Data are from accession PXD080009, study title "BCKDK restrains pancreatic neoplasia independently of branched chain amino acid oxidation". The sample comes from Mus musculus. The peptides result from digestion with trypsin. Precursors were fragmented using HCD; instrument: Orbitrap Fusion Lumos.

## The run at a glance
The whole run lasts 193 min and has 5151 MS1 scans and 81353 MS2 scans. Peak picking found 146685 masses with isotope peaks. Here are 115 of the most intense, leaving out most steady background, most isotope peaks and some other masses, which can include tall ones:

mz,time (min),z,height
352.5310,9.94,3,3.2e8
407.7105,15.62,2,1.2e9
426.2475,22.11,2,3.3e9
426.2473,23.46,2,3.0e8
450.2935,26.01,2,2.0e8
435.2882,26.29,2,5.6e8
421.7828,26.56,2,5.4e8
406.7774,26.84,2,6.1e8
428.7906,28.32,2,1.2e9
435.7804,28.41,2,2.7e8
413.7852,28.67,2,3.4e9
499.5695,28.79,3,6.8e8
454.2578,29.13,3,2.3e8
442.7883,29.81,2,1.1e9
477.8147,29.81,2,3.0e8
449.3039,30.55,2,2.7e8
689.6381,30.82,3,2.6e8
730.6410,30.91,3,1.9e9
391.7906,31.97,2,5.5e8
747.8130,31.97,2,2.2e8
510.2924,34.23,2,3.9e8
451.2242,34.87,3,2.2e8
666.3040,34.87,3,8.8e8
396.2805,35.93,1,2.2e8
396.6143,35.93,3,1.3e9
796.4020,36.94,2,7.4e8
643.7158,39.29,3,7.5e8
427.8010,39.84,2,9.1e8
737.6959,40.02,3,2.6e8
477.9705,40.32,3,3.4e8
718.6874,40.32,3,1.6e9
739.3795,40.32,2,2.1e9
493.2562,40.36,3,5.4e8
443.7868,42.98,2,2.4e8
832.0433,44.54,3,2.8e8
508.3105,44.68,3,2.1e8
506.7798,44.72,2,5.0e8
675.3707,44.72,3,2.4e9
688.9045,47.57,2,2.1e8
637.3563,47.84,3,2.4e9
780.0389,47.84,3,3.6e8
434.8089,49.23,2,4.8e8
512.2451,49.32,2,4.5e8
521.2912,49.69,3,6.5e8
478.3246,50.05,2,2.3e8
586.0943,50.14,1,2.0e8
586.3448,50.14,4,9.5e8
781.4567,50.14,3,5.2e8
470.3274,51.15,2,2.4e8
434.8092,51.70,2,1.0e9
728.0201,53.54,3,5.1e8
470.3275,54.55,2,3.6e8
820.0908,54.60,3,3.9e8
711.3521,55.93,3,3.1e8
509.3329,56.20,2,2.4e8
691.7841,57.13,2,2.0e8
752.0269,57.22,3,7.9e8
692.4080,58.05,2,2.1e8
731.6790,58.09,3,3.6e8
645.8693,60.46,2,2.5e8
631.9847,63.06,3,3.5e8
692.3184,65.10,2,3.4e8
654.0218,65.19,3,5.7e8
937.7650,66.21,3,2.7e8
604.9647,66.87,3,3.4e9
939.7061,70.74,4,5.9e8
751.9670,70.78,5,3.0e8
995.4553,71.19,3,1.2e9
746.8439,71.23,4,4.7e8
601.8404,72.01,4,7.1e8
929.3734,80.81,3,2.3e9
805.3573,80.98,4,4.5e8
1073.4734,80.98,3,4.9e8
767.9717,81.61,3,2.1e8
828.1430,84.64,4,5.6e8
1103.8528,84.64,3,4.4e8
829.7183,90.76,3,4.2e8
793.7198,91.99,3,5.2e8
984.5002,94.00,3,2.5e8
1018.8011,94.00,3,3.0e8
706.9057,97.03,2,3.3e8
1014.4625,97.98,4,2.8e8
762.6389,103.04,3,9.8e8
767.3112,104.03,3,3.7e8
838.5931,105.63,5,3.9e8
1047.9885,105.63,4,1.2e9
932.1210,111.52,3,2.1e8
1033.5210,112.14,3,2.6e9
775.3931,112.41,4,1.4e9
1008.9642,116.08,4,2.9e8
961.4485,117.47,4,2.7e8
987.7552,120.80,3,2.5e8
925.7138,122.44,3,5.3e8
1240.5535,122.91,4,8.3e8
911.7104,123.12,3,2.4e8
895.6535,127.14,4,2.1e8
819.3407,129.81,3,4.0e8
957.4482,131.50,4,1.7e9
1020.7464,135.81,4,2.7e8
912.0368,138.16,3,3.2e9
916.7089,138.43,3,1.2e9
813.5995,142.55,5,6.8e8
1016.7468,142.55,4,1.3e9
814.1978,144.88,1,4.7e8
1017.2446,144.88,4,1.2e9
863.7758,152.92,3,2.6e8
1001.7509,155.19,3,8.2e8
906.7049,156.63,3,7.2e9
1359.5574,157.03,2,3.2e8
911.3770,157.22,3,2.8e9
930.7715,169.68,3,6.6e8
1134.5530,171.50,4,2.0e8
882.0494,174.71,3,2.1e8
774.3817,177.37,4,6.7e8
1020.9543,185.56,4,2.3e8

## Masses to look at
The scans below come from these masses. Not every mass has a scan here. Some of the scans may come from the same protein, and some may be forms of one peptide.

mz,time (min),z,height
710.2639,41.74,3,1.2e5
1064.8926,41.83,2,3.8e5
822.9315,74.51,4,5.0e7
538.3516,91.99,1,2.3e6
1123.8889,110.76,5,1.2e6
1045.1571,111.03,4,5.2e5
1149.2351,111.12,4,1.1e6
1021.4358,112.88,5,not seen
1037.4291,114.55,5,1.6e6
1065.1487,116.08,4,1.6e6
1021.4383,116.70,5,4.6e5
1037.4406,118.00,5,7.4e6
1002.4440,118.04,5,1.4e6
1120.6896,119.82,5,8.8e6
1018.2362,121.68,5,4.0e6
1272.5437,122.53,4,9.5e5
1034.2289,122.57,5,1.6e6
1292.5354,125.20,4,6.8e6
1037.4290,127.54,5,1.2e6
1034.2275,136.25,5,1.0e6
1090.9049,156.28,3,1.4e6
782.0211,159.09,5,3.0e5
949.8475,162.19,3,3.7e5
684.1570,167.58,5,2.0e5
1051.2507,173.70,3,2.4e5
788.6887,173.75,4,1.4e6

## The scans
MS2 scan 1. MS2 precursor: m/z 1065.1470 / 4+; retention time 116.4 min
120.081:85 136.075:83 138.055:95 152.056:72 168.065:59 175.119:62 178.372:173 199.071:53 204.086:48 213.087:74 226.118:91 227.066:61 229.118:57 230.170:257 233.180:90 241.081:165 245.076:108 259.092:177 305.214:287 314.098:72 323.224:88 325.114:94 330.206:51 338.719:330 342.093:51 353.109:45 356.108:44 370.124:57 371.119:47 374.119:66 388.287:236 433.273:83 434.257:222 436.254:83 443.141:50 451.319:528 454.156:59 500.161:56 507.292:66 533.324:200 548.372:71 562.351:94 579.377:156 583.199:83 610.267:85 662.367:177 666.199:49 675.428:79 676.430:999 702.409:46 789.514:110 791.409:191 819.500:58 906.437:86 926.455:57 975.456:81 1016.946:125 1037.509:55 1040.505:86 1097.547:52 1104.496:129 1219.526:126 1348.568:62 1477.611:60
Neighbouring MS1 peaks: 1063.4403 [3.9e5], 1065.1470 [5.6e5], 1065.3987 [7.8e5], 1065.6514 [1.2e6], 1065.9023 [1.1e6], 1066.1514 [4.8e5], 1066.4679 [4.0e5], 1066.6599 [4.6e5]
Identified fragments:
451.319: y1 +K(+304.21)
579.377: y2 +Q
676.430: y3 +P
338.719: y3²⁺
789.514: y4 +I
434.257: b1 +(+304.21)-E
533.324: b2 +V
662.367: b3 +E
791.409: b4 +E
906.437: b5 +D
562.351: y2-NH3
330.206: y3-NH3²⁺
975.456: b6-H3PO4
1104.496: b7-H3PO4
1219.526: b8-H3PO4
1348.568: b9-H3PO4
1477.611: b10-H3PO4
226.118: int. PQ
227.066: int. ED-H2O
229.118: int. VE
241.081: int. EE-H2O
245.076: int. ED
259.092: int. EE
356.108: int. EED-H2O
374.119: int. EED
305.214: cleaved tag
Peptide: (+304.21)-EVEEDS(+79.97)EDEEM(+15.99)S(+79.97)EDEDDS(+79.97)S(+79.97)GEEEVVIPQK(+304.21) (prob. 98%)
Protein: Nucleolin (Ncl, P09405)

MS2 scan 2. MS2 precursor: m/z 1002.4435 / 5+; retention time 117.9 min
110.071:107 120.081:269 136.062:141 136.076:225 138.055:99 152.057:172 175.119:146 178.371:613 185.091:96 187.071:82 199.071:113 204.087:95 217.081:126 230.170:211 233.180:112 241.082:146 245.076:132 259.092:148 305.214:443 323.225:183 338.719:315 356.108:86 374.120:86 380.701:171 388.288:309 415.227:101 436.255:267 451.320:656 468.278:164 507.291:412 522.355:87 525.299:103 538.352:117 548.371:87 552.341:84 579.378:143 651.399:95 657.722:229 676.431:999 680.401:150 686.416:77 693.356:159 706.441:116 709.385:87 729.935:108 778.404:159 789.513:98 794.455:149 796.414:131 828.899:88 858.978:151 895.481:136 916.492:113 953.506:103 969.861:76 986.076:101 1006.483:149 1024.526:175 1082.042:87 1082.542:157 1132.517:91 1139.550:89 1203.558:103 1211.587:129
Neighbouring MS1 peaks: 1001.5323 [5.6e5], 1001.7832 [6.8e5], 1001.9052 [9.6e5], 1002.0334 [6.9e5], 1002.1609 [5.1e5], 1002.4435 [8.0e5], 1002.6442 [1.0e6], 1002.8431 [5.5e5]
Identified fragments:
451.320: y1 +K(+304.21)
579.378: y2 +Q
676.431: y3 +P
338.719: y3²⁺
789.513: y4 +I
436.255: b1 +(+304.21)-M
507.291: b2 +A
680.401: b7²⁺
729.935: b8²⁺ +V
794.455: b9²⁺ +E
858.978: b10²⁺ +E
916.492: b11²⁺ +D
1024.526: b13²⁺ +SE
1082.042: b14²⁺ +D
356.108: int. EED-H2O
374.120: int. EED
305.214: cleaved tag
1082.542: b14²⁺ iso1
Peptide: (+304.21)-MAPPPK(+304.21)EVEEDSEDEEMSEDEDDS(+79.97)S(+79.97)GEEEVVIPQK(+304.21) with an M+1 precursor (prob. 30%); (+304.21)-MAPPPK(+304.21)EVEEDSEDEEMS(+79.97)EDEDDS(+79.97)SGEEEVVIPQK(+304.21) with an M+1 precursor (prob. 30%); (+304.21)-MAPPPK(+304.21)EVEEDSEDEEMS(+79.97)EDEDDSS(+79.97)GEEEVVIPQK(+304.21) with an M+1 precursor (prob. 25%)
Protein: Nucleolin (Ncl, P09405)

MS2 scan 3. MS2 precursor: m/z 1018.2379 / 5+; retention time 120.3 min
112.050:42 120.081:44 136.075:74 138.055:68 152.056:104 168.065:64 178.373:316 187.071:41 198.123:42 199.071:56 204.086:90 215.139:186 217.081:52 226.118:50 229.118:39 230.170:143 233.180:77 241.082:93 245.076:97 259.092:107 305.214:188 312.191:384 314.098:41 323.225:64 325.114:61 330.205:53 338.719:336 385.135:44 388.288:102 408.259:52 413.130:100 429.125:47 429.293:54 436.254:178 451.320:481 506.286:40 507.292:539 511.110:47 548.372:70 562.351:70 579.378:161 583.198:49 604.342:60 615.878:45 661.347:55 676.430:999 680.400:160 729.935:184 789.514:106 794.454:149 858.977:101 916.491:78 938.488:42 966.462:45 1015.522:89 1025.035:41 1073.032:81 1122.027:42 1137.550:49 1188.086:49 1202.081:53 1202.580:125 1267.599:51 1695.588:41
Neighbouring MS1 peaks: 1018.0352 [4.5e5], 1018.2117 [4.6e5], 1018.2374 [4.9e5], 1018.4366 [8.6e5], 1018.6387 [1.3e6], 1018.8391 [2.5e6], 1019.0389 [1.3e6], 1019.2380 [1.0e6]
Identified fragments:
451.320: y1 +K(+304.21)
579.378: y2 +Q
676.430: y3 +P
338.719: y3²⁺
789.514: y4 +I
436.254: b1 +(+304.21)-M
507.292: b2 +A
604.342: b3 +P
615.878: b6²⁺ +PPK(+304.21)
680.400: b7²⁺ +E
729.935: b8²⁺ +V
794.454: b9²⁺ +E
858.977: b10²⁺ +E
916.491: b11²⁺ +D
1122.027: b14²⁺ +S(+79.97)ED
562.351: y2-NH3
330.205: y3-NH3²⁺
1015.522: b13-H3PO4²⁺
1073.032: b14-H3PO4²⁺
1137.550: b15-H3PO4²⁺
1202.081: b16-H3PO4²⁺
1267.599: b17-H3PO4²⁺
408.259: a1
187.071: int. GE
198.123: int. PQ-CO
199.071: int. SE-H2O
217.081: int. SE
226.118: int. PQ
229.118: int. EV
241.082: int. EE-H2O
245.076: int. ED
259.092: int. EE
305.214: cleaved tag
1202.580: b16-H3PO4²⁺ iso1
Peptide: (+304.21)-MAPPPK(+304.21)EVEEDS(+79.97)EDEEMSEDEDDS(+79.97)S(+79.97)GEEEVVIPQK(+304.21) (prob. 45%); (+304.21)-MAPPPK(+304.21)EVEEDS(+79.97)EDEEMS(+79.97)EDEDDS(+79.97)SGEEEVVIPQK(+304.21) (prob. 25%); (+304.21)-MAPPPK(+304.21)EVEEDS(+79.97)EDEEMS(+79.97)EDEDDSS(+79.97)GEEEVVIPQK(+304.21) (prob. 25%)
Protein: Nucleolin (Ncl, P09405)

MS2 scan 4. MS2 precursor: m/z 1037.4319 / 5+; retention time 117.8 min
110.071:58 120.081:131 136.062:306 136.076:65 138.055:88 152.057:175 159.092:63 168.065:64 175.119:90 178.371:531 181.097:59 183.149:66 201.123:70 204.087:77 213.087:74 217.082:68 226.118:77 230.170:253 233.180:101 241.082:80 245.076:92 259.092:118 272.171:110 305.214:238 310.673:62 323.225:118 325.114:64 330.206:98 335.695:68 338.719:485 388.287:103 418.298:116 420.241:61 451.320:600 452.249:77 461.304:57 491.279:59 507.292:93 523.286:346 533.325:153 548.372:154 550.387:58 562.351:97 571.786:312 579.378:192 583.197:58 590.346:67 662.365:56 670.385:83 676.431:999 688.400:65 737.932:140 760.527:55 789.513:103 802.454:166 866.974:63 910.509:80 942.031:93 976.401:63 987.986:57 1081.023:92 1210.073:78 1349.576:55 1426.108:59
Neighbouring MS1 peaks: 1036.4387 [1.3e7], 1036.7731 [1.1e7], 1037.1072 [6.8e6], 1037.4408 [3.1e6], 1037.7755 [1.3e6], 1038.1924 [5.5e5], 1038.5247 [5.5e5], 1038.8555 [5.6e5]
Relative to scan 1, this peptide measures about 925.56 Da heavier. Recurring here: scan 1's y1, y2, y3, y3²⁺ and y4.
Identified fragments:
451.320: y1 +K(+304.21)
579.378: y2 +Q
676.431: y3 +P
338.719: y3²⁺
789.513: y4 +I
452.249: b1 +(+304.21)-M(+15.99)
523.286: b2 +A
688.400: b7²⁺
737.932: b8²⁺ +V
802.454: b9²⁺ +E
866.974: b10²⁺ +E
562.351: y2-NH3
330.206: y3-NH3²⁺
1210.073: b16-H3PO4²⁺
217.082: int. ED-CO
226.118: int. PQ
241.082: int. EE-H2O
245.076: int. ED
259.092: int. EE
305.214: cleaved tag
Peptide: (+304.21)-M(+15.99)APPPK(+304.21)EVEEDS(+79.97)EDEEMS(+79.97)EDEDDS(+79.97)S(+79.97)GEEEVVIPQK(+304.21) (prob. 75%)
Protein: Nucleolin (Ncl, P09405), if the peptide is right

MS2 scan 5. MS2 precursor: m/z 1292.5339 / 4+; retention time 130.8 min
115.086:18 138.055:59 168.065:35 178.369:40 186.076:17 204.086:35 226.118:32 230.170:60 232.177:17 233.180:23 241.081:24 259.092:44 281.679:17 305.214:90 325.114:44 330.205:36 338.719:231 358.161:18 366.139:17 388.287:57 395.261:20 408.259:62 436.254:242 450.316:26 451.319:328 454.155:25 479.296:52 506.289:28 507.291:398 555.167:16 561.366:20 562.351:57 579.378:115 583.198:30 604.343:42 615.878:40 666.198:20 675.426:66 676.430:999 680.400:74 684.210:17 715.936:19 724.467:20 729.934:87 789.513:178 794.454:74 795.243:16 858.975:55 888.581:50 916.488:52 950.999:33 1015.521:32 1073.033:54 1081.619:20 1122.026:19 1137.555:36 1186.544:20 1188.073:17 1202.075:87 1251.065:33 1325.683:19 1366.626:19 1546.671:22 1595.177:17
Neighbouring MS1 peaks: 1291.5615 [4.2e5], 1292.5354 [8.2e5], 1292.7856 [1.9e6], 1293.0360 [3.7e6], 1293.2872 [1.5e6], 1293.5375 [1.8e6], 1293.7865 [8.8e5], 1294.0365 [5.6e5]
Against scan 1, this peptide measures about 909.55 Da heavier. Shared peaks include scan 1's y1, y2, y3, y3²⁺ and y4.
Identified fragments:
451.319: y1 +K(+304.21)
579.378: y2 +Q
676.430: y3 +P
338.719: y3²⁺
789.513: y4 +I
395.261: y4²⁺
888.581: y5 +V
436.254: b1 +(+304.21)-M
507.291: b2 +A
604.343: b3 +P
615.878: b6²⁺ +PPK(+304.21)
680.400: b7²⁺ +E
729.934: b8²⁺ +V
794.454: b9²⁺ +E
858.975: b10²⁺ +E
916.488: b11²⁺ +D
1122.026: b14²⁺ +S(+79.97)ED
1186.544: b15²⁺ +E
1251.065: b16²⁺ +E
561.366: y2-H2O
562.351: y2-NH3
281.679: y2-NH3²⁺
330.205: y3-NH3²⁺
950.999: b12-H3PO4²⁺
1015.521: b13-H3PO4²⁺
1073.033: b14-H3PO4²⁺
1137.555: b15-H3PO4²⁺
1202.075: b16-H3PO4²⁺
1595.177: b22-H3PO4²⁺
408.259: a1
479.296: a2
226.118: int. PQ
241.081: int. EE-H2O
259.092: int. EE
358.161: int. EVE
724.467: int. PPPK(+304.21)
305.214: cleaved tag
Peptide: (+304.21)-MAPPPK(+304.21)EVEEDS(+79.97)EDEEMS(+79.97)EDEDDS(+79.97)S(+79.97)GEEEVVIPQK(+304.21) (prob. 98%)
Protein: Nucleolin (Ncl, P09405)

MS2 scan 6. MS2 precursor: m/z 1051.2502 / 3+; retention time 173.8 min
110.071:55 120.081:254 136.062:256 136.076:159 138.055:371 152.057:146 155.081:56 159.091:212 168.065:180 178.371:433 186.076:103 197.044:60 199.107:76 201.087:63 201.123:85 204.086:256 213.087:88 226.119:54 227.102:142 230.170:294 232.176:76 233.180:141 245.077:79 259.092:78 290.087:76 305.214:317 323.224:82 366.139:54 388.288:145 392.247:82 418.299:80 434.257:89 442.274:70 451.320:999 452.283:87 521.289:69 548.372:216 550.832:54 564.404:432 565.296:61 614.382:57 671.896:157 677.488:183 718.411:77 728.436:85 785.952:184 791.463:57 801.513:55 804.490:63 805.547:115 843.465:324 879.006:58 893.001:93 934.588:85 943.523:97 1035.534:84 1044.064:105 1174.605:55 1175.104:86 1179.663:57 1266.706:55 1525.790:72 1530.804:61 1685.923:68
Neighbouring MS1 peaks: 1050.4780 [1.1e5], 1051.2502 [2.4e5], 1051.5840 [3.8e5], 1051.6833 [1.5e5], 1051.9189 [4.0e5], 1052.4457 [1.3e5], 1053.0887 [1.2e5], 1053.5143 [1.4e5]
Identified fragments:
451.320: y1 +K(+304.21)
564.404: y2 +I
677.488: y3 +I
805.547: y4 +Q
934.588: y5 +E
1179.663: y7 +NM
1266.706: y8 +S
392.247: b1 +(+304.21)-S
521.289: b2 +E
550.832: b4²⁺ +FK(+304.21)
671.896: b6²⁺ +LE
728.436: b7²⁺ +L
785.952: b8²⁺ +D
1685.923: b9 +D
843.465: b9²⁺
893.001: b10²⁺ +V
943.523: b11²⁺ +T
1044.064: b13²⁺ +SN
120.081: imm(F)
305.214: cleaved tag
Peptide: (+304.21)-SEFK(+304.21)LELDDVTSNMEQIIK(+304.21) (prob. 99%)
Protein: Myosin-6 (Myh6, Q02566) (or a close relative)

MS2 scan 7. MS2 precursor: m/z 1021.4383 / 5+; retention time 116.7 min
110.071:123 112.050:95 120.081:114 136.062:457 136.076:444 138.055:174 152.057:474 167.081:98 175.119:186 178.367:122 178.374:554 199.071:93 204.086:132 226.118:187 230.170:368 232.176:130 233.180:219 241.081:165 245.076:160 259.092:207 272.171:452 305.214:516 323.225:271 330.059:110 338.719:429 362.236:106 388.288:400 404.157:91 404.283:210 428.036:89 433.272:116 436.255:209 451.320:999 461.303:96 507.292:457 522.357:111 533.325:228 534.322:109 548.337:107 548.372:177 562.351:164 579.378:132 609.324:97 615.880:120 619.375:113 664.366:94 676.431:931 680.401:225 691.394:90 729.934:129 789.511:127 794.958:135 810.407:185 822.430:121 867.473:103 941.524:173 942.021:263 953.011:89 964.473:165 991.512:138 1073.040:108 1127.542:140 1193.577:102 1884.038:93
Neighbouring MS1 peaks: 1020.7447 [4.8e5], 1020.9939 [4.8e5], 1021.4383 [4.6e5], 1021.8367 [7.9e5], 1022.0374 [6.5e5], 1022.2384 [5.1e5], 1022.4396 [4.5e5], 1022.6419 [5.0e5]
Identified fragments:
451.320: y1 +K(+304.21)
579.378: y2 +Q
676.431: y3 +P
338.719: y3²⁺
789.511: y4 +I
436.255: b1 +(+304.21)-M
507.292: b2 +A
615.880: b6²⁺
680.401: b7²⁺ +E
729.934: b8²⁺ +V
562.351: y2-NH3
1073.040: b14-H3PO4²⁺
305.214: cleaved tag
Peptide: (+304.21)-MAPPPK(+304.21)EVEEDS(+79.97)EDEEM(+15.99)SEDEDDS(+79.97)S(+79.97)GEEEVVIPQK(+304.21) (prob. 25%); (+304.21)-MAPPPK(+304.21)EVEEDS(+79.97)EDEEM(+15.99)S(+79.97)EDEDDS(+79.97)SGEEEVVIPQK(+304.21) (prob. 25%); (+304.21)-MAPPPK(+304.21)EVEEDS(+79.97)EDEEM(+15.99)S(+79.97)EDEDDSS(+79.97)GEEEVVIPQK(+304.21) (prob. 25%); (+304.21)-MAPPPK(+304.21)EVEEDSEDEEM(+15.99)S(+79.97)EDEDDS(+79.97)S(+79.97)GEEEVVIPQK(+304.21) (prob. 5%)
Protein: Nucleolin (Ncl, P09405)

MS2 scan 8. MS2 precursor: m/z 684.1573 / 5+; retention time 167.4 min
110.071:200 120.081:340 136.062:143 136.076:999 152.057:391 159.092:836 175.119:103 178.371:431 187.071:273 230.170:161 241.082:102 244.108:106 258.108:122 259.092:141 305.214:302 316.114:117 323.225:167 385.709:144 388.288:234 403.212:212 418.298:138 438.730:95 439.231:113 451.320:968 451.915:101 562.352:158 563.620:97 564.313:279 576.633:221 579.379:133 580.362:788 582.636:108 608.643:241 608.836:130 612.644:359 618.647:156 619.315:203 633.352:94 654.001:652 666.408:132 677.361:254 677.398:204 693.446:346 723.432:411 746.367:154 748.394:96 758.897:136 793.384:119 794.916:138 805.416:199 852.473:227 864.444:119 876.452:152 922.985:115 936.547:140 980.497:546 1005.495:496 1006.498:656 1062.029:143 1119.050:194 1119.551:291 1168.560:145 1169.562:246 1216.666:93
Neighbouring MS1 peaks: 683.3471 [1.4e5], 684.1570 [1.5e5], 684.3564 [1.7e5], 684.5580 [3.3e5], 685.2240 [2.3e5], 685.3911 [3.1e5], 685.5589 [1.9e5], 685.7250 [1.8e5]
Identified fragments:
451.320: y1 +K(+304.21)
580.362: y2 +E
693.446: y3 +L
936.547: y5 +GW
633.352: b3 +(+304.21)-QEA
385.709: b4²⁺ +H
1216.666: b8
608.836: b8²⁺
677.361: b9²⁺ +H
451.915: b9³⁺
758.897: b10²⁺ +Y
582.636: b13³⁺ +AGT
922.985: b14²⁺ +V
980.497: b15²⁺ +D
654.001: b15³⁺
1062.029: b16²⁺ +Y
1119.050: b17²⁺ +N
746.367: b17³⁺
562.352: y2-H2O
864.444: b13-H2O²⁺
244.108: int. GW
110.071: imm(H)
120.081: imm(F)
136.076: imm(Y)
159.092: imm(W)
305.214: cleaved tag
1119.551: b17²⁺ iso1
Peptide: (+304.21)-QEAHFSLVHYAGTVDYNIMGWLEK(+304.21) (prob. 99%)
Protein: Myosin-6 (Myh6, Q02566)

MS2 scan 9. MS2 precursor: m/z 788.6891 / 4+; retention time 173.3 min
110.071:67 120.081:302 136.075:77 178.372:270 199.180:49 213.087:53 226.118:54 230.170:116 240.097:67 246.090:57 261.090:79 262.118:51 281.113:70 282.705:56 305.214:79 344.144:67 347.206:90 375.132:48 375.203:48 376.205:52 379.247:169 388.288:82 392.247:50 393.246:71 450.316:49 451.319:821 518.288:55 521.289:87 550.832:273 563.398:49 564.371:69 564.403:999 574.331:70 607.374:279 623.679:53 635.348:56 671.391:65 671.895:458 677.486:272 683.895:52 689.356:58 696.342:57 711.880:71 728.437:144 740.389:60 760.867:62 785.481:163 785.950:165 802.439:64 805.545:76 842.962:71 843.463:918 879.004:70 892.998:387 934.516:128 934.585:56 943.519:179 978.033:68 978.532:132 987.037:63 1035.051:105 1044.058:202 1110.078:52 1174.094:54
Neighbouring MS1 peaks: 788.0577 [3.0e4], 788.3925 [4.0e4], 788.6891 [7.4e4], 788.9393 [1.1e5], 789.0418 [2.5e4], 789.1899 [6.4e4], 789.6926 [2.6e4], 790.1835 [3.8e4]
The same neutral mass as scan 6, at another charge and at about the same time. The peaks in common include that scan's b10²⁺, b11²⁺, b13²⁺, y1, y2, y3, y4 and y5.
Identified fragments:
451.319: y1 +K(+304.21)
564.403: y2 +I
282.705: y2²⁺
677.486: y3 +I
805.545: y4 +Q
934.585: y5 +E
392.247: b1 +(+304.21)-S
521.289: b2 +E
550.832: b4²⁺ +FK(+304.21)
607.374: b5²⁺ +L
671.895: b6²⁺ +E
728.437: b7²⁺ +L
785.950: b8²⁺ +D
843.463: b9²⁺ +D
892.998: b10²⁺ +V
943.519: b11²⁺ +T
987.037: b12²⁺ +S
1044.058: b13²⁺ +N
1174.094: b15²⁺ +ME
934.516: b11-H2O²⁺
978.033: b12-H2O²⁺
978.532: b12-NH3²⁺
1035.051: b13-H2O²⁺
246.090: int. NM
261.090: int. ME
344.144: int. LDD
375.132: int. NME
120.081: imm(F)
305.214: cleaved tag
Peptide: (+304.21)-SEFK(+304.21)LELDDVTSNMEQIIK(+304.21) (prob. 99%)
Protein: Myosin-6 (Myh6, Q02566) (or a close relative)

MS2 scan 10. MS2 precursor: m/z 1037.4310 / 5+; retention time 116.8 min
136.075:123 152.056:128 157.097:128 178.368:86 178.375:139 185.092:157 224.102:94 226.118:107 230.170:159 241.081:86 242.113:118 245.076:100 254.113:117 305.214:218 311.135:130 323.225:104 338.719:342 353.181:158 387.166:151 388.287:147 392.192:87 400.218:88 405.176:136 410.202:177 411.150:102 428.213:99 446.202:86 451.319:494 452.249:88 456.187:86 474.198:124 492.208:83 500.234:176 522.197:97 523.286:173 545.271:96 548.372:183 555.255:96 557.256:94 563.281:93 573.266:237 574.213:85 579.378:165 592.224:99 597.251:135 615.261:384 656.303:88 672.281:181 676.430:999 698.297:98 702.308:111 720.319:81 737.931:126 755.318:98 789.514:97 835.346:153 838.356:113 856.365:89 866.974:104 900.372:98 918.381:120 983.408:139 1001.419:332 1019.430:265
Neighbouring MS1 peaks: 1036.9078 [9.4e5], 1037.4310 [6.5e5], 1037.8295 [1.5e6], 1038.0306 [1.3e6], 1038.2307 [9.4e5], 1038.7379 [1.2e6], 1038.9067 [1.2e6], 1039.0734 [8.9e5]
Identified fragments:
451.319: y1 +K(+304.21)
579.378: y2 +Q
676.430: y3 +P
338.719: y3²⁺
789.514: y4 +I
452.249: b1 +(+304.21)-M(+15.99)
523.286: b2 +A
737.931: b8²⁺
866.974: b10²⁺ +EE
305.214: cleaved tag
Peptide: (+304.21)-M(+15.99)APPPK(+304.21)EVEEDS(+79.97)EDEEMS(+79.97)EDEDDS(+79.97)S(+79.97)GEEEVVIPQK(+304.21) (prob. 40%)
Protein: Nucleolin (Ncl, P09405), if the peptide is right

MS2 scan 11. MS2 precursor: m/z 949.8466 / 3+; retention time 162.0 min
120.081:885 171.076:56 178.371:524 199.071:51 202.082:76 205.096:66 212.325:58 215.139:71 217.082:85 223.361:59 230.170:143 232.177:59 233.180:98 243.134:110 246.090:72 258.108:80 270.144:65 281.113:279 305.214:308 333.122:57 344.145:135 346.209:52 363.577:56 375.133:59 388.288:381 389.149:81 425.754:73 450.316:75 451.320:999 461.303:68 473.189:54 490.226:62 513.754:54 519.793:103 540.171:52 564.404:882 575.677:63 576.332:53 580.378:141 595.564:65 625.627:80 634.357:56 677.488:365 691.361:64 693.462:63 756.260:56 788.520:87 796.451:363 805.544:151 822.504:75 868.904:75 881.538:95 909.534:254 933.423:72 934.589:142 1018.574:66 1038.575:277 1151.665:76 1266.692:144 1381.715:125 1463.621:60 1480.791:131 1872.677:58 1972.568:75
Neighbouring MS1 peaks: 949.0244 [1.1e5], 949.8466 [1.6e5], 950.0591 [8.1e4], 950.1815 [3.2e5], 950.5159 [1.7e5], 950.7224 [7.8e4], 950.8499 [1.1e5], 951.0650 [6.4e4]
Against scan 9, this peptide measures about 304.21 Da lighter. Shared peaks include scan 9's y1, y2, y3, y4 and y5. Moved by the same mass, divided by the ion's charge: that scan's b2 to 217.082, b6²⁺ to 519.793, b7²⁺ to 576.332, b9²⁺ to 691.361.
Identified fragments:
451.320: y1 +K(+304.21)
564.404: y2 +I
677.488: y3 +I
805.544: y4 +Q
934.589: y5 +E
217.082: b2 +SE
796.451: b4 +FK(+304.21)
909.534: b5 +L
1038.575: b6 +E
519.793: b6²⁺
1151.665: b7 +L
576.332: b7²⁺
1266.692: b8 +D
1381.715: b9 +D
691.361: b9²⁺
1480.791: b10 +V
788.520: y4-NH3
199.071: b2-H2O
881.538: a5
202.082: int. SN
215.139: int. LE-CO
243.134: int. LE
246.090: int. NM
258.108: int. EQ
333.122: int. SNM
344.145: int. LDD
375.133: int. NME
389.149: int. MEQ
473.189: int. ELDD
580.378: int. FK(+304.21)
693.462: int. FK(+304.21)L
822.504: int. EFK(+304.21)L
120.081: imm(F)
305.214: cleaved tag
Peptide: SEFK(+304.21)LELDDVTSNMEQIIK(+304.21) (prob. 99%)
Protein: Myosin-6 (Myh6, Q02566) (or a close relative)

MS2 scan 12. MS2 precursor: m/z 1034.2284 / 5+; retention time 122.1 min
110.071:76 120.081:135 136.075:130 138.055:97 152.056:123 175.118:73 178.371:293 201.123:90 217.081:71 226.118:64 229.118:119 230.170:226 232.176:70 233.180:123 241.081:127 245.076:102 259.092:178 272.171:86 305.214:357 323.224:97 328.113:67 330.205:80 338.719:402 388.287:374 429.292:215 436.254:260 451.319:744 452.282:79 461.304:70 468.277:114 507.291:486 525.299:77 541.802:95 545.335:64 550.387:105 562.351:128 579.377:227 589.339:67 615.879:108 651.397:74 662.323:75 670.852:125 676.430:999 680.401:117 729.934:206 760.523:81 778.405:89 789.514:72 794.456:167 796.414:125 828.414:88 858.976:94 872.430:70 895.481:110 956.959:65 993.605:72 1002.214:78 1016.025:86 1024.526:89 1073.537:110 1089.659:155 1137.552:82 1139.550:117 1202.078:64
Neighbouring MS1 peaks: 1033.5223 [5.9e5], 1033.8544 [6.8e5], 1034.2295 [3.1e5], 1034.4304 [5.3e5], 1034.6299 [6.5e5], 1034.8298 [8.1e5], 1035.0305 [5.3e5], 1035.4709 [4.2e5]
Same neutral mass as scan 5, at another charge, but 9 min earlier. The peaks in common include that scan's b8²⁺, b9²⁺, b10²⁺, y1, y2, y3, y3²⁺ and y4.
Identified fragments:
451.319: y1 +K(+304.21)
579.377: y2 +Q
676.430: y3 +P
338.719: y3²⁺
789.514: y4 +I
436.254: b1 +(+304.21)-M
507.291: b2 +A
615.879: b6²⁺
680.401: b7²⁺ +E
729.934: b8²⁺ +V
794.456: b9²⁺ +E
858.976: b10²⁺ +E
562.351: y2-NH3
330.205: y3-NH3²⁺
1137.552: b15-H3PO4²⁺
1202.078: b16-H3PO4²⁺
201.123: int. EV-CO
217.081: int. ED-CO
226.118: int. PQ
229.118: int. EV
241.081: int. EE-H2O
245.076: int. ED
259.092: int. EE
305.214: cleaved tag
Peptide: (+304.21)-MAPPPK(+304.21)EVEEDS(+79.97)EDEEMS(+79.97)EDEDDS(+79.97)S(+79.97)GEEEVVIPQK(+304.21) (prob. 70%)
Protein: Nucleolin (Ncl, P09405), if the peptide is right

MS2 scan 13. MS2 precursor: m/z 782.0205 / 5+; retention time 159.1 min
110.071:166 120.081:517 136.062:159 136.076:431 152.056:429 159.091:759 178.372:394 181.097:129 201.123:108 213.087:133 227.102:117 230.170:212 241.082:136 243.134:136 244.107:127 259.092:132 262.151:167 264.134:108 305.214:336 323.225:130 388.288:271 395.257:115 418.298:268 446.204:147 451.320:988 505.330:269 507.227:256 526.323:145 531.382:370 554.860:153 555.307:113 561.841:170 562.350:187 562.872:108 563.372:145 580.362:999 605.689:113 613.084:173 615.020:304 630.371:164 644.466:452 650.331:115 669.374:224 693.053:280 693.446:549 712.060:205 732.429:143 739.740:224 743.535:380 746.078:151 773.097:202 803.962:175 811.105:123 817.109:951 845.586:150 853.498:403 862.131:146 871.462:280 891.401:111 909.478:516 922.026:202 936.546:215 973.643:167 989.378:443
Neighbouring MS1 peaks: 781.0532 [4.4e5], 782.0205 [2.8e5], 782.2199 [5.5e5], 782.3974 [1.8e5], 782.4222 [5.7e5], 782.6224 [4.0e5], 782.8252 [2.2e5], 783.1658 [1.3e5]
Relative to scan 8, this peptide measures about 489.32 Da heavier. The peaks in common include that scan's y1, y2, y3 and y5. Moved by the same mass, divided by the ion's charge: scan 8's b4²⁺ to 630.371 (b6²⁺ here), b8²⁺ to 853.498 (b10²⁺ here), b9²⁺ to 922.026 (b11²⁺ here), b9³⁺ to 615.020 (b11³⁺ here), b15³⁺ to 817.109 (b17³⁺ here).
Identified fragments:
451.320: y1 +K(+304.21)
580.362: y2 +E
693.446: y3 +L
936.546: y5 +GW
526.323: b4²⁺
561.841: b5²⁺ +A
630.371: b6²⁺ +H
803.962: b9²⁺ +FSL
853.498: b10²⁺ +V
922.026: b11²⁺ +H
615.020: b11³⁺
669.374: b12³⁺ +Y
693.053: b13³⁺ +A
712.060: b14³⁺ +G
817.109: b17³⁺ +TVD
871.462: b18³⁺ +Y
909.478: b19³⁺ +N
562.350: y2-H2O
201.123: int. SL
243.134: int. LE
244.107: int. GW
110.071: imm(H)
120.081: imm(F)
136.076: imm(Y)
159.091: imm(W)
305.214: cleaved tag
Peptide: (+304.21)-GK(+304.21)QEAHFSLVHYAGTVDYNIMGWLEK(+304.21) (prob. 99%)
Protein: Myosin-6 (Myh6, Q02566)

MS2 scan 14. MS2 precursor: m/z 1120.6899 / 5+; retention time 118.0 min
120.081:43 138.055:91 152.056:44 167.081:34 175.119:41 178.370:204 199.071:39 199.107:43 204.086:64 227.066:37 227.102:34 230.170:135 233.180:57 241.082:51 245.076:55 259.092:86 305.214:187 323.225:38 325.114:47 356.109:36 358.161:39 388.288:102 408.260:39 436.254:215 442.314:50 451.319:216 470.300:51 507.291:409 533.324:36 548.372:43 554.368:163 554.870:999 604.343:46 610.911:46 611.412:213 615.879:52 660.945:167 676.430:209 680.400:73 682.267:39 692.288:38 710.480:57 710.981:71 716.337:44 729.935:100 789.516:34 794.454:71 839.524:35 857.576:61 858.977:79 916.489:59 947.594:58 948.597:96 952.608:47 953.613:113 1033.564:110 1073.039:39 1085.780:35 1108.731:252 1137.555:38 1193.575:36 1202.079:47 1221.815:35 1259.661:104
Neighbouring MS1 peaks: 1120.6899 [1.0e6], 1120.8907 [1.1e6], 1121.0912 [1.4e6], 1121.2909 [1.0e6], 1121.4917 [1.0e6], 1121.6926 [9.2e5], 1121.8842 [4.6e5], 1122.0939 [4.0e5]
Against scan 5, the neutral mass is about 432.31 Da heavier. The peaks in common include that scan's b3, b6²⁺, b7²⁺, b8²⁺, b9²⁺, b10²⁺, b11²⁺ and y1. Moved by the same mass, divided by the ion's charge: scan 5's y3 to 1108.731 (y4 here), y3²⁺ to 554.870 (y4²⁺ here), y4 to 1221.815 (y5 here), y4²⁺ to 611.412 (y5²⁺ here).
Identified fragments:
451.319: y1 +K(+304.21)
442.314: y2²⁺ +K(+304.21)
1108.731: y4 +PQ
554.870: y4²⁺
1221.815: y5 +I
611.412: y5²⁺
660.945: y6²⁺ +V
710.480: y7²⁺ +V
839.524: y9²⁺ +EE
436.254: b1 +(+304.21)-M
507.291: b2 +A
604.343: b3 +P
615.879: b6²⁺ +PPK(+304.21)
680.400: b7²⁺ +E
729.935: b8²⁺ +V
794.454: b9²⁺ +E
858.977: b10²⁺ +E
916.489: b11²⁺ +D
1073.039: b14-H3PO4²⁺
1137.555: b15-H3PO4²⁺
1202.079: b16-H3PO4²⁺
408.260: a1
227.066: int. ED-H2O
241.082: int. EE-H2O
245.076: int. ED
259.092: int. EE
358.161: int. EVE
305.214: cleaved tag
710.981: y7²⁺ iso1
Peptide: (+304.21)-MAPPPK(+304.21)EVEEDS(+79.97)EDEEMS(+79.97)EDEDDS(+79.97)S(+79.97)GEEEVVIPQK(+304.21)K(+304.21) (prob. 90%)
Protein: Nucleolin (Ncl, P09405)

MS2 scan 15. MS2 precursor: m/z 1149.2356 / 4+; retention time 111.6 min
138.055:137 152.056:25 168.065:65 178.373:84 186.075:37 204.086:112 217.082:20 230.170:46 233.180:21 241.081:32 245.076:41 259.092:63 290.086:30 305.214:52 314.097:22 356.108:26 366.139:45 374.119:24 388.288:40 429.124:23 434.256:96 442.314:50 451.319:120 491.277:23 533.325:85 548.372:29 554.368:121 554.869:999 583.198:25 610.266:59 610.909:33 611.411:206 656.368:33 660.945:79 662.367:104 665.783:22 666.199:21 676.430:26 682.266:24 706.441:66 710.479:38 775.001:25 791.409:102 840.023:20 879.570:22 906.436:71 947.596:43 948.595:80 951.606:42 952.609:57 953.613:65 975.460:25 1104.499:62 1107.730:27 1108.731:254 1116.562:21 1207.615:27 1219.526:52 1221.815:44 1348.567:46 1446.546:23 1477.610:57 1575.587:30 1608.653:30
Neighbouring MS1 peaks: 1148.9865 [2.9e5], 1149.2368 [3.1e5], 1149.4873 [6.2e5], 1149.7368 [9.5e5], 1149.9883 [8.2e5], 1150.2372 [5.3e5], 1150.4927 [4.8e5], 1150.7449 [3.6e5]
Identified fragments:
451.319: y1 +K(+304.21)
442.314: y2²⁺ +K(+304.21)
1108.731: y4 +PQ
554.869: y4²⁺
1221.815: y5 +I
611.411: y5²⁺
660.945: y6²⁺ +V
710.479: y7²⁺ +V
775.001: y8²⁺ +E
434.256: b1 +(+304.21)-E
533.325: b2 +V
662.367: b3 +E
791.409: b4 +E
906.436: b5 +D
1446.546: b9
1575.587: b10 +E
975.460: b6-H3PO4
1104.499: b7-H3PO4
1219.526: b8-H3PO4
1348.567: b9-H3PO4
1477.610: b10-H3PO4
1608.653: b11-H3PO4
217.082: int. ED-CO
241.081: int. EE-H2O
245.076: int. ED
259.092: int. EE
356.108: int. EED-H2O
374.119: int. EED
305.214: cleaved tag
Peptide: (+304.21)-EVEEDS(+79.97)EDEEMS(+79.97)EDEDDS(+79.97)SGEEEVVIPQK(+304.21)K(+304.21) (prob. 40%); (+304.21)-EVEEDS(+79.97)EDEEMS(+79.97)EDEDDSS(+79.97)GEEEVVIPQK(+304.21)K(+304.21) (prob. 35%); (+304.21)-EVEEDS(+79.97)EDEEMSEDEDDS(+79.97)S(+79.97)GEEEVVIPQK(+304.21)K(+304.21) (prob. 25%)
Protein: Nucleolin (Ncl, P09405)

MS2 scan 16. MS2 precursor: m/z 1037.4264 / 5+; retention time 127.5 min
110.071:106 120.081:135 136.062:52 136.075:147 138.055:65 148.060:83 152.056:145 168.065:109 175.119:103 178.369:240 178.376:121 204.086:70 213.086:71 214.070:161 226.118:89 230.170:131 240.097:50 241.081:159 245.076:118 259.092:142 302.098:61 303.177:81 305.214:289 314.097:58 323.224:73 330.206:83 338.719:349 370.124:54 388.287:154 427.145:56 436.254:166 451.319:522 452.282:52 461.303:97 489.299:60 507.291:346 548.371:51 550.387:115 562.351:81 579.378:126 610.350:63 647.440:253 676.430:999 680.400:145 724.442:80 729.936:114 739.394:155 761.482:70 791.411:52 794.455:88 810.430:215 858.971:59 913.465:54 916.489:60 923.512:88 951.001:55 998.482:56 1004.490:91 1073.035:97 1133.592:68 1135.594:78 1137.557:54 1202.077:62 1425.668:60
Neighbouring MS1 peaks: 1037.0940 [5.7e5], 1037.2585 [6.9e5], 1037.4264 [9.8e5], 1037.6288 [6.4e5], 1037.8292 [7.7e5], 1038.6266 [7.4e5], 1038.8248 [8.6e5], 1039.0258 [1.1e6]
Against scan 5, the neutral mass is about 15.99 Da heavier. Shared peaks include scan 5's b8²⁺, b9²⁺, b10²⁺, b11²⁺, y1, y2, y3 and y3²⁺.
Identified fragments:
451.319: y1 +K(+304.21)
579.378: y2 +Q
676.430: y3 +P
338.719: y3²⁺
436.254: b1 +(+304.21)-M
507.291: b2 +A
680.400: b7²⁺
729.936: b8²⁺ +V
794.455: b9²⁺ +E
858.971: b10²⁺ +E
916.489: b11²⁺ +D
562.351: y2-NH3
330.206: y3-NH3²⁺
951.001: b12-H3PO4²⁺
1073.035: b14-H3PO4²⁺
1137.557: b15-H3PO4²⁺
1202.077: b16-H3PO4²⁺
226.118: int. PQ
241.081: int. EE-H2O
245.076: int. ED
259.092: int. EE
305.214: cleaved tag
Peptide: (+304.21)-MAPPPK(+304.21)EVEEDS(+79.97)EDEEM(+15.99)S(+79.97)EDEDDS(+79.97)S(+79.97)GEEEVVIPQK(+304.21) (prob. 90%)
Protein: Nucleolin (Ncl, P09405)

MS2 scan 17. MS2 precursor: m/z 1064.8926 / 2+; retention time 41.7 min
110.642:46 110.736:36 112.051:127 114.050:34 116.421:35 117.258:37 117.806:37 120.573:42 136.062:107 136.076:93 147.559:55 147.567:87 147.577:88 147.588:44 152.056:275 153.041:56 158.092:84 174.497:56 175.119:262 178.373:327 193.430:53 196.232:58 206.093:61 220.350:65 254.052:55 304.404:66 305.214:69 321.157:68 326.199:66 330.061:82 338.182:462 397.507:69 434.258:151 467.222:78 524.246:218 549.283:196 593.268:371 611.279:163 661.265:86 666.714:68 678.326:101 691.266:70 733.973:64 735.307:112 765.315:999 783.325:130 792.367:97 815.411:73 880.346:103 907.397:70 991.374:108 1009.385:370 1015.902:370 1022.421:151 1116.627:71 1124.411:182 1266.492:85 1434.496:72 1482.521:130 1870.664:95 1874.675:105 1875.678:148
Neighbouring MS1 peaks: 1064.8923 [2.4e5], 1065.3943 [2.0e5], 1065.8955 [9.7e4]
Identified fragments:
175.119: y1 +R
338.182: y2 +Y
467.222: y3 +E
524.246: y4 +G
434.258: b1 +(+304.21)-E
549.283: b2 +D
678.326: b3 +E
792.367: b4 +N
907.397: b5 +D
1022.421: b6 +D
1266.492: b8 +ED
158.092: y1-NH3
321.157: y2-NH3
593.268: y5-H3PO4
765.315: y7-H3PO4
880.346: y8-H3PO4
1009.385: y9-H3PO4
1124.411: y10-H3PO4
1482.521: y13-H3PO4
1015.902: prec-H3PO4²⁺
136.076: imm(Y)
305.214: cleaved tag
Peptide: (+304.21)-EDENDDEDGDS(+79.97)GEYR (prob. 99%)
Protein: Histidine-rich calcium-binding protein (Hrc, Q9WVE4)

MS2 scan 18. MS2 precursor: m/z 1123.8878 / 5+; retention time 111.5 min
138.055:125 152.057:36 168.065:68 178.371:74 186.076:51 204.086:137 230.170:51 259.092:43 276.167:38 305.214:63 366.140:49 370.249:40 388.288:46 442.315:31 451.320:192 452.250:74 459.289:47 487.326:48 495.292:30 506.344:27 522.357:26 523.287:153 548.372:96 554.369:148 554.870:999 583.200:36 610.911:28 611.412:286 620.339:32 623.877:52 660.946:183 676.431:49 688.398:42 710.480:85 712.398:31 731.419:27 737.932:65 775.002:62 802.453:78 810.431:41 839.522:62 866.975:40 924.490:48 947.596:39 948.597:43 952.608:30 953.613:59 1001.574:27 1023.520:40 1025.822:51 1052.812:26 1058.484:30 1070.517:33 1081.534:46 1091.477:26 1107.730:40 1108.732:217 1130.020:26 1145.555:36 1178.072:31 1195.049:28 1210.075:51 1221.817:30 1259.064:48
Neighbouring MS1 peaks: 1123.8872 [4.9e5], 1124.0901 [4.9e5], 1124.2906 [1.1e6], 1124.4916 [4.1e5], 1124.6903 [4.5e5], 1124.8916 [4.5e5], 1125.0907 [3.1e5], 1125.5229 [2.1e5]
Compared with scan 14, the neutral mass is about 15.99 Da heavier. Shared peaks include that scan's y2²⁺, y4, y4²⁺, y5, y5²⁺, y6²⁺, y7²⁺ and y9²⁺. Shifted by that mass, divided by the ion's charge: that scan's b1 to 452.250, b2 to 523.287, b3 to 620.339, b6²⁺ to 623.877, b7²⁺ to 688.398.
Identified fragments:
451.320: y1 +K(+304.21)
442.315: y2²⁺ +K(+304.21)
506.344: y3²⁺ +Q
1108.732: y4 +P
554.870: y4²⁺
370.249: y4³⁺
1221.817: y5 +I
611.412: y5²⁺
660.946: y6²⁺ +V
710.480: y7²⁺ +V
775.002: y8²⁺ +E
839.522: y9²⁺ +E
452.250: b1 +(+304.21)-M(+15.99)
523.287: b2 +A
620.339: b3 +P
623.877: b6²⁺ +PPK(+304.21)
688.398: b7²⁺ +E
737.932: b8²⁺ +V
802.453: b9²⁺ +E
866.975: b10²⁺ +E
924.490: b11²⁺ +D
1130.020: b14²⁺ +S(+79.97)ED
1259.064: b16²⁺ +EE
459.289: b2-CH4SO
1023.520: b13-H3PO4²⁺
1145.555: b15-H3PO4²⁺
1210.075: b16-H3PO4²⁺
495.292: a2
259.092: int. EE
305.214: cleaved tag
Peptide: (+304.21)-M(+15.99)APPPK(+304.21)EVEEDS(+79.97)EDEEMS(+79.97)EDEDDS(+79.97)S(+79.97)GEEEVVIPQK(+304.21)K(+304.21) (prob. 95%)
Protein: Nucleolin (Ncl, P09405)

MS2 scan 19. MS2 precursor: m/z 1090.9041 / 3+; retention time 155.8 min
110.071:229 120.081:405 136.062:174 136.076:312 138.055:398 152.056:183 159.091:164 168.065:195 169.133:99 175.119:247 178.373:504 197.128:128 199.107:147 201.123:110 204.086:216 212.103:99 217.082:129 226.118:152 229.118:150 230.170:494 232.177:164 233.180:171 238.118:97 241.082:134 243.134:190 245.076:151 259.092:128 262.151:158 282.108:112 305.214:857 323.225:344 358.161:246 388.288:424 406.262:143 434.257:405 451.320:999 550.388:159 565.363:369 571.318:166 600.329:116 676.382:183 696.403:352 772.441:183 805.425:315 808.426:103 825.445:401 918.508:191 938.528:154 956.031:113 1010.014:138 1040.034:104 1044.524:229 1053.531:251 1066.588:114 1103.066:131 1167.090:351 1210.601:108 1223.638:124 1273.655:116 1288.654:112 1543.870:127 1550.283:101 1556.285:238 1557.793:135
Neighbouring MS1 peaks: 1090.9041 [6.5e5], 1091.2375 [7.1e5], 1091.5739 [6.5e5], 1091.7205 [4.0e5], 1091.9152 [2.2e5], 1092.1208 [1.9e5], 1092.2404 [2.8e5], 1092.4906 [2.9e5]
Identified fragments:
451.320: y1 +K(+304.21)
565.363: y2 +N
696.403: y3 +M
825.445: y4 +E
938.528: y5 +I
1066.588: y6 +Q
434.257: b1 +(+304.21)-E
676.382: b3 +LE
805.425: b4 +E
918.508: b5 +I
1010.014: b16²⁺
1053.531: b17²⁺ +S
1103.066: b18²⁺ +V
1167.090: b19²⁺ +Q
1223.638: b20²⁺ +I
808.426: y4-NH3
1273.655: b8-NH3
1044.524: b17-H2O²⁺
406.262: a1
305.214: cleaved tag
Peptide: (+304.21)-ELEEISERLEEAGGATSVQIEMNK(+304.21) (prob. 99%)
Protein: Myosin-6 (Myh6, Q02566) (or a close relative)

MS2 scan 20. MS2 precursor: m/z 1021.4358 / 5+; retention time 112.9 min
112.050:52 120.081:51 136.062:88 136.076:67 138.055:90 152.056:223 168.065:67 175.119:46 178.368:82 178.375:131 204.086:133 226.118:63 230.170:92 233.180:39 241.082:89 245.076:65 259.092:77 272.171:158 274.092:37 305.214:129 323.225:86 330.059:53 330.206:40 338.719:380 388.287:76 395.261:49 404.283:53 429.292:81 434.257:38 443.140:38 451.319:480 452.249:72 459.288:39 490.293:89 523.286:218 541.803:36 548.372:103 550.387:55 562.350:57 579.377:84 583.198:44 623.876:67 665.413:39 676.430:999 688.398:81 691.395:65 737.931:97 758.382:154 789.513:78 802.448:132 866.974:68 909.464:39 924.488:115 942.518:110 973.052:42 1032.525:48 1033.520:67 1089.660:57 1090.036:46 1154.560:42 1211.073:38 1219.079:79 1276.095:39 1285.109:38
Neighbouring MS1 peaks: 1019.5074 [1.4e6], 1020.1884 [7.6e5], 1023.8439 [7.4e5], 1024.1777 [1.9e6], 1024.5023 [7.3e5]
Against scan 16, the neutral mass is about 79.95 Da lighter. Shared peaks include scan 16's y1, y2, y3 and y3²⁺.
Identified fragments:
451.319: y1 +K(+304.21)
579.377: y2 +Q
676.430: y3 +P
338.719: y3²⁺
789.513: y4 +I
395.261: y4²⁺
452.249: b1 +(+304.21)-M(+15.99)
523.286: b2 +A
623.876: b6²⁺
688.398: b7²⁺ +E
737.931: b8²⁺ +V
802.448: b9²⁺ +E
866.974: b10²⁺ +E
924.488: b11²⁺ +D
1032.525: b13²⁺ +SE
1090.036: b14²⁺ +D
1154.560: b15²⁺ +E
1219.079: b16²⁺ +E
562.350: y2-NH3
330.206: y3-NH3²⁺
459.288: b2-CH4SO
1276.095: b17-NH3²⁺
226.118: int. PQ
241.082: int. EE-H2O
245.076: int. ED
259.092: int. EE
305.214: cleaved tag
Peptide: (+304.21)-M(+15.99)APPPK(+304.21)EVEEDSEDEEMS(+79.97)EDEDDS(+79.97)S(+79.97)GEEEVVIPQK(+304.21) (prob. 65%)
Protein: Nucleolin (Ncl, P09405), if the peptide is right

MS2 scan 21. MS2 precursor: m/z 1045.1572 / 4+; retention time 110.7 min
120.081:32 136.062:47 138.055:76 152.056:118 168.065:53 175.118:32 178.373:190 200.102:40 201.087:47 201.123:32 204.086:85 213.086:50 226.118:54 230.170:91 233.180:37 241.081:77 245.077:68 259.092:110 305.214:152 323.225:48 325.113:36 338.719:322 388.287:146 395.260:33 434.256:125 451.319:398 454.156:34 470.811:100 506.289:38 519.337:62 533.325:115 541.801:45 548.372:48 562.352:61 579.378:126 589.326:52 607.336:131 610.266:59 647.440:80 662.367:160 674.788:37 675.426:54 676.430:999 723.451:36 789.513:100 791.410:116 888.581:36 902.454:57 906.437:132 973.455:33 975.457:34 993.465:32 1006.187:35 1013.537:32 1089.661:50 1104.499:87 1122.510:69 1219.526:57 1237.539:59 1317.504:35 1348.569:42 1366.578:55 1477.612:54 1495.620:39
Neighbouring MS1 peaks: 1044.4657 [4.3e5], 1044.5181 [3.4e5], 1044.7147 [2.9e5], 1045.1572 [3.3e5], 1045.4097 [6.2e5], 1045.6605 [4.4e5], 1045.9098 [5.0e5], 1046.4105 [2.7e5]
Compared with scan 1, the neutral mass is about 79.96 Da lighter. Recurring here: scan 1's b3, b4, b5, y1, y2, y3, y3²⁺ and y4.
Identified fragments:
451.319: y1 +K(+304.21)
579.378: y2 +Q
676.430: y3 +P
338.719: y3²⁺
789.513: y4 +I
395.260: y4²⁺
888.581: y5 +V
434.256: b1 +(+304.21)-E
533.325: b2 +V
662.367: b3 +E
791.410: b4 +E
906.437: b5 +D
993.465: b6 +S
1122.510: b7 +E
1237.539: b8 +D
1366.578: b9 +E
1495.620: b10 +E
562.352: y2-NH3
975.457: b6-H2O
1104.499: b7-H2O
1219.526: b8-H2O
1348.569: b9-H2O
1477.612: b10-H2O
226.118: int. PQ
241.081: int. EE-H2O
245.077: int. ED
259.092: int. EE
305.214: cleaved tag
Peptide: (+304.21)-EVEEDSEDEEM(+15.99)S(+79.97)EDEDDS(+79.97)S(+79.97)GEEEVVIPQK(+304.21) (prob. 75%)
Protein: Nucleolin (Ncl, P09405), if the peptide is right

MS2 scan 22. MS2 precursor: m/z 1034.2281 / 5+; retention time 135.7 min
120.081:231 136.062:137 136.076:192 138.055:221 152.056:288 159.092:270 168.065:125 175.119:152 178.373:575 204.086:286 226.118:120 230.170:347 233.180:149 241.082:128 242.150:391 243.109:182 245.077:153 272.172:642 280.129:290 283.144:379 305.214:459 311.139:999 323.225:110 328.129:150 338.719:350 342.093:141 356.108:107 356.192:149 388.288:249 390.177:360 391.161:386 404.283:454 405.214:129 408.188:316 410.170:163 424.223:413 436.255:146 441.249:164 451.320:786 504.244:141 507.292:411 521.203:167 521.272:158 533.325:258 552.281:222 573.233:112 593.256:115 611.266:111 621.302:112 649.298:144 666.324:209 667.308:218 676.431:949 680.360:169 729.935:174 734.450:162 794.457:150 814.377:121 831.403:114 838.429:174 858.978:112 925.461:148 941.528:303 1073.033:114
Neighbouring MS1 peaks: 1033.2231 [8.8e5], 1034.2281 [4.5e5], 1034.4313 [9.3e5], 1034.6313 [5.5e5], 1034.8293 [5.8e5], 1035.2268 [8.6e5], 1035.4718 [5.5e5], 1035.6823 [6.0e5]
The same neutral mass as scan 5, in a different charge state, but 5 min later. Recurring here: that scan's b1, b2, b8²⁺, b9²⁺, b10²⁺, y1, y3 and y3²⁺.
Identified fragments:
451.320: y1 +K(+304.21)
676.431: y3 +PQ
338.719: y3²⁺
436.255: b1 +(+304.21)-M
507.292: b2 +A
729.935: b8²⁺
794.457: b9²⁺ +E
858.978: b10²⁺ +E
1073.033: b14-H3PO4²⁺
305.214: cleaved tag
Peptide: (+304.21)-MAPPPK(+304.21)EVEEDS(+79.97)EDEEMS(+79.97)EDEDDS(+79.97)S(+79.97)GEEEVVIPQK(+304.21) (prob. 50%)
Protein: Nucleolin (Ncl, P09405), if the peptide is right

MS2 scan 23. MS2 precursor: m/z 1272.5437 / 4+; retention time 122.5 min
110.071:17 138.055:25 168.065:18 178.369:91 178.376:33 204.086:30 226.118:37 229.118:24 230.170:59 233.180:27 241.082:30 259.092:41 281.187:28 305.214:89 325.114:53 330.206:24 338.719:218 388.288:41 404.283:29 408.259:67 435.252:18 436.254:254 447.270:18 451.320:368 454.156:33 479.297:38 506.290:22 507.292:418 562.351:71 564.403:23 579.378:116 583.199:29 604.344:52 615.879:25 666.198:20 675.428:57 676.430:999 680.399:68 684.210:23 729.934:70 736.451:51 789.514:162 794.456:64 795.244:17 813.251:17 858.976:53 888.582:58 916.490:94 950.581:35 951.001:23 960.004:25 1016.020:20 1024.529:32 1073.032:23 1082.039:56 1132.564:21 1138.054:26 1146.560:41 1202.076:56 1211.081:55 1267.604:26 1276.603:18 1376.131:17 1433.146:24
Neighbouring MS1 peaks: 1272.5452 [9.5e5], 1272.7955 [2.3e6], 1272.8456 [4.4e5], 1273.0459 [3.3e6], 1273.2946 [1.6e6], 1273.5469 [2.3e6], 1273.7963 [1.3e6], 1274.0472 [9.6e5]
Against scan 5, this peptide measures about 79.96 Da lighter. Shared peaks include that scan's b10²⁺, b11²⁺, y1, y2, y3, y3²⁺, y4 and y5. Shifted by that mass, divided by the ion's charge: scan 5's b14²⁺ to 1082.039, b15²⁺ to 1146.560, b16²⁺ to 1211.081.
Identified fragments:
451.320: y1 +K(+304.21)
579.378: y2 +Q
676.430: y3 +P
338.719: y3²⁺
789.514: y4 +I
888.582: y5 +V
436.254: b1 +(+304.21)-M
507.292: b2 +A
604.344: b3 +P
615.879: b6²⁺ +PPK(+304.21)
680.399: b7²⁺ +E
729.934: b8²⁺ +V
794.456: b9²⁺ +E
858.976: b10²⁺ +E
916.490: b11²⁺ +D
960.004: b12²⁺ +S
1024.529: b13²⁺ +E
1082.039: b14²⁺ +D
1146.560: b15²⁺ +E
1211.081: b16²⁺ +E
1276.603: b17²⁺ +M
562.351: y2-NH3
330.206: y3-NH3²⁺
951.001: b12-H2O²⁺
1016.020: b13-NH3²⁺
1073.032: b14-H2O²⁺
1138.054: b15-NH3²⁺
1202.076: b16-H2O²⁺
1267.604: b17-H2O²⁺
1433.146: b20-H3PO4²⁺
408.259: a1
479.297: a2
226.118: int. PQ
229.118: int. EV
241.082: int. EE-H2O
259.092: int. EE
305.214: cleaved tag
Peptide: (+304.21)-MAPPPK(+304.21)EVEEDSEDEEMS(+79.97)EDEDDS(+79.97)S(+79.97)GEEEVVIPQK(+304.21) (prob. 85%)
Protein: Nucleolin (Ncl, P09405)

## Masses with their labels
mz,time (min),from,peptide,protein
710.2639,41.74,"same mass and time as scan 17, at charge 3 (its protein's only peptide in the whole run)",(+304.21)-EDENDDEDGDS(+79.97)GEYR,Hrc (rests on one peptide)
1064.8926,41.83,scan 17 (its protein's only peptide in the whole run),(+304.21)-EDENDDEDGDS(+79.97)GEYR,Hrc (rests on one peptide)
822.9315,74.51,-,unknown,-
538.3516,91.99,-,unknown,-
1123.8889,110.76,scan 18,(+304.21)-M(+15.99)APPPK(+304.21)EVEEDS(+79.97)EDEEMS(+79.97)EDEDDS(+79.97)S(+79.97)GEEEVVIPQK(+304.21)K(+304.21),Ncl
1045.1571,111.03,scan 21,(+304.21)-EVEEDSEDEEM(+15.99)S(+79.97)EDEDDS(+79.97)S(+79.97)GEEEVVIPQK(+304.21) (uncertain),"Ncl, if the peptide is right"
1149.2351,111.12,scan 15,(+304.21)-EVEEDS(+79.97)EDEEMS(+79.97)EDEDDS(+79.97)SGEEEVVIPQK(+304.21)K(+304.21) (site uncertain),Ncl
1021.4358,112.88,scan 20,(+304.21)-M(+15.99)APPPK(+304.21)EVEEDSEDEEMS(+79.97)EDEDDS(+79.97)S(+79.97)GEEEVVIPQK(+304.21) (uncertain),"Ncl, if the peptide is right"
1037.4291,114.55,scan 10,(+304.21)-M(+15.99)APPPK(+304.21)EVEEDS(+79.97)EDEEMS(+79.97)EDEDDS(+79.97)S(+79.97)GEEEVVIPQK(+304.21) (only a guess),"Ncl, if the peptide is right"
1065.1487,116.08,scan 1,(+304.21)-EVEEDS(+79.97)EDEEM(+15.99)S(+79.97)EDEDDS(+79.97)S(+79.97)GEEEVVIPQK(+304.21),Ncl
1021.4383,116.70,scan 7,(+304.21)-MAPPPK(+304.21)EVEEDS(+79.97)EDEEM(+15.99)SEDEDDS(+79.97)S(+79.97)GEEEVVIPQK(+304.21) (site uncertain),Ncl
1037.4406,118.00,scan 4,(+304.21)-M(+15.99)APPPK(+304.21)EVEEDS(+79.97)EDEEMS(+79.97)EDEDDS(+79.97)S(+79.97)GEEEVVIPQK(+304.21) (uncertain),"Ncl, if the peptide is right"
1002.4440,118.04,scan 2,(+304.21)-MAPPPK(+304.21)EVEEDSEDEEMSEDEDDS(+79.97)S(+79.97)GEEEVVIPQK(+304.21) with an M+1 precursor (site uncertain),Ncl
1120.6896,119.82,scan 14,(+304.21)-MAPPPK(+304.21)EVEEDS(+79.97)EDEEMS(+79.97)EDEDDS(+79.97)S(+79.97)GEEEVVIPQK(+304.21)K(+304.21),Ncl
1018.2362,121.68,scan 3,(+304.21)-MAPPPK(+304.21)EVEEDS(+79.97)EDEEMSEDEDDS(+79.97)S(+79.97)GEEEVVIPQK(+304.21) (site uncertain),Ncl
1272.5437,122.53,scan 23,(+304.21)-MAPPPK(+304.21)EVEEDSEDEEMS(+79.97)EDEDDS(+79.97)S(+79.97)GEEEVVIPQK(+304.21),Ncl
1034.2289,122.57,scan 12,(+304.21)-MAPPPK(+304.21)EVEEDS(+79.97)EDEEMS(+79.97)EDEDDS(+79.97)S(+79.97)GEEEVVIPQK(+304.21) (uncertain),"Ncl, if the peptide is right"
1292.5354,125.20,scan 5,(+304.21)-MAPPPK(+304.21)EVEEDS(+79.97)EDEEMS(+79.97)EDEDDS(+79.97)S(+79.97)GEEEVVIPQK(+304.21),Ncl
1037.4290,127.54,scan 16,(+304.21)-MAPPPK(+304.21)EVEEDS(+79.97)EDEEM(+15.99)S(+79.97)EDEDDS(+79.97)S(+79.97)GEEEVVIPQK(+304.21),Ncl
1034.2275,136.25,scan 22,(+304.21)-MAPPPK(+304.21)EVEEDS(+79.97)EDEEMS(+79.97)EDEDDS(+79.97)S(+79.97)GEEEVVIPQK(+304.21) (uncertain),"Ncl, if the peptide is right"
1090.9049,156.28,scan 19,(+304.21)-ELEEISERLEEAGGATSVQIEMNK(+304.21),Myh6 (or a close relative)
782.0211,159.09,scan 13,(+304.21)-GK(+304.21)QEAHFSLVHYAGTVDYNIMGWLEK(+304.21),Myh6
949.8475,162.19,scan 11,SEFK(+304.21)LELDDVTSNMEQIIK(+304.21),Myh6 (or a close relative)
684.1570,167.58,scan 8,(+304.21)-QEAHFSLVHYAGTVDYNIMGWLEK(+304.21),Myh6
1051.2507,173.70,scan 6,(+304.21)-SEFK(+304.21)LELDDVTSNMEQIIK(+304.21),Myh6 (or a close relative)
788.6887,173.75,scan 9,(+304.21)-SEFK(+304.21)LELDDVTSNMEQIIK(+304.21),Myh6 (or a close relative)

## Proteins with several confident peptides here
- Scans 1, 2, 3, 5, 7, 14, 15, 16, 18 and 23: 4 peptides of Nucleolin (Ncl, P09405). These scans cover residues 17-52 of its 707 residues. Scans 4, 10, 12, 20, 21 and 22 may belong here too.
- Scans 6, 8, 9, 11, 13 and 19: 4 peptides of Myosin-6 (Myh6, Q02566). These scans cover residues 572-597, 1144-1167 and 1224-1242 of its 1938 residues. 2 of the peptides could also come from a close relative.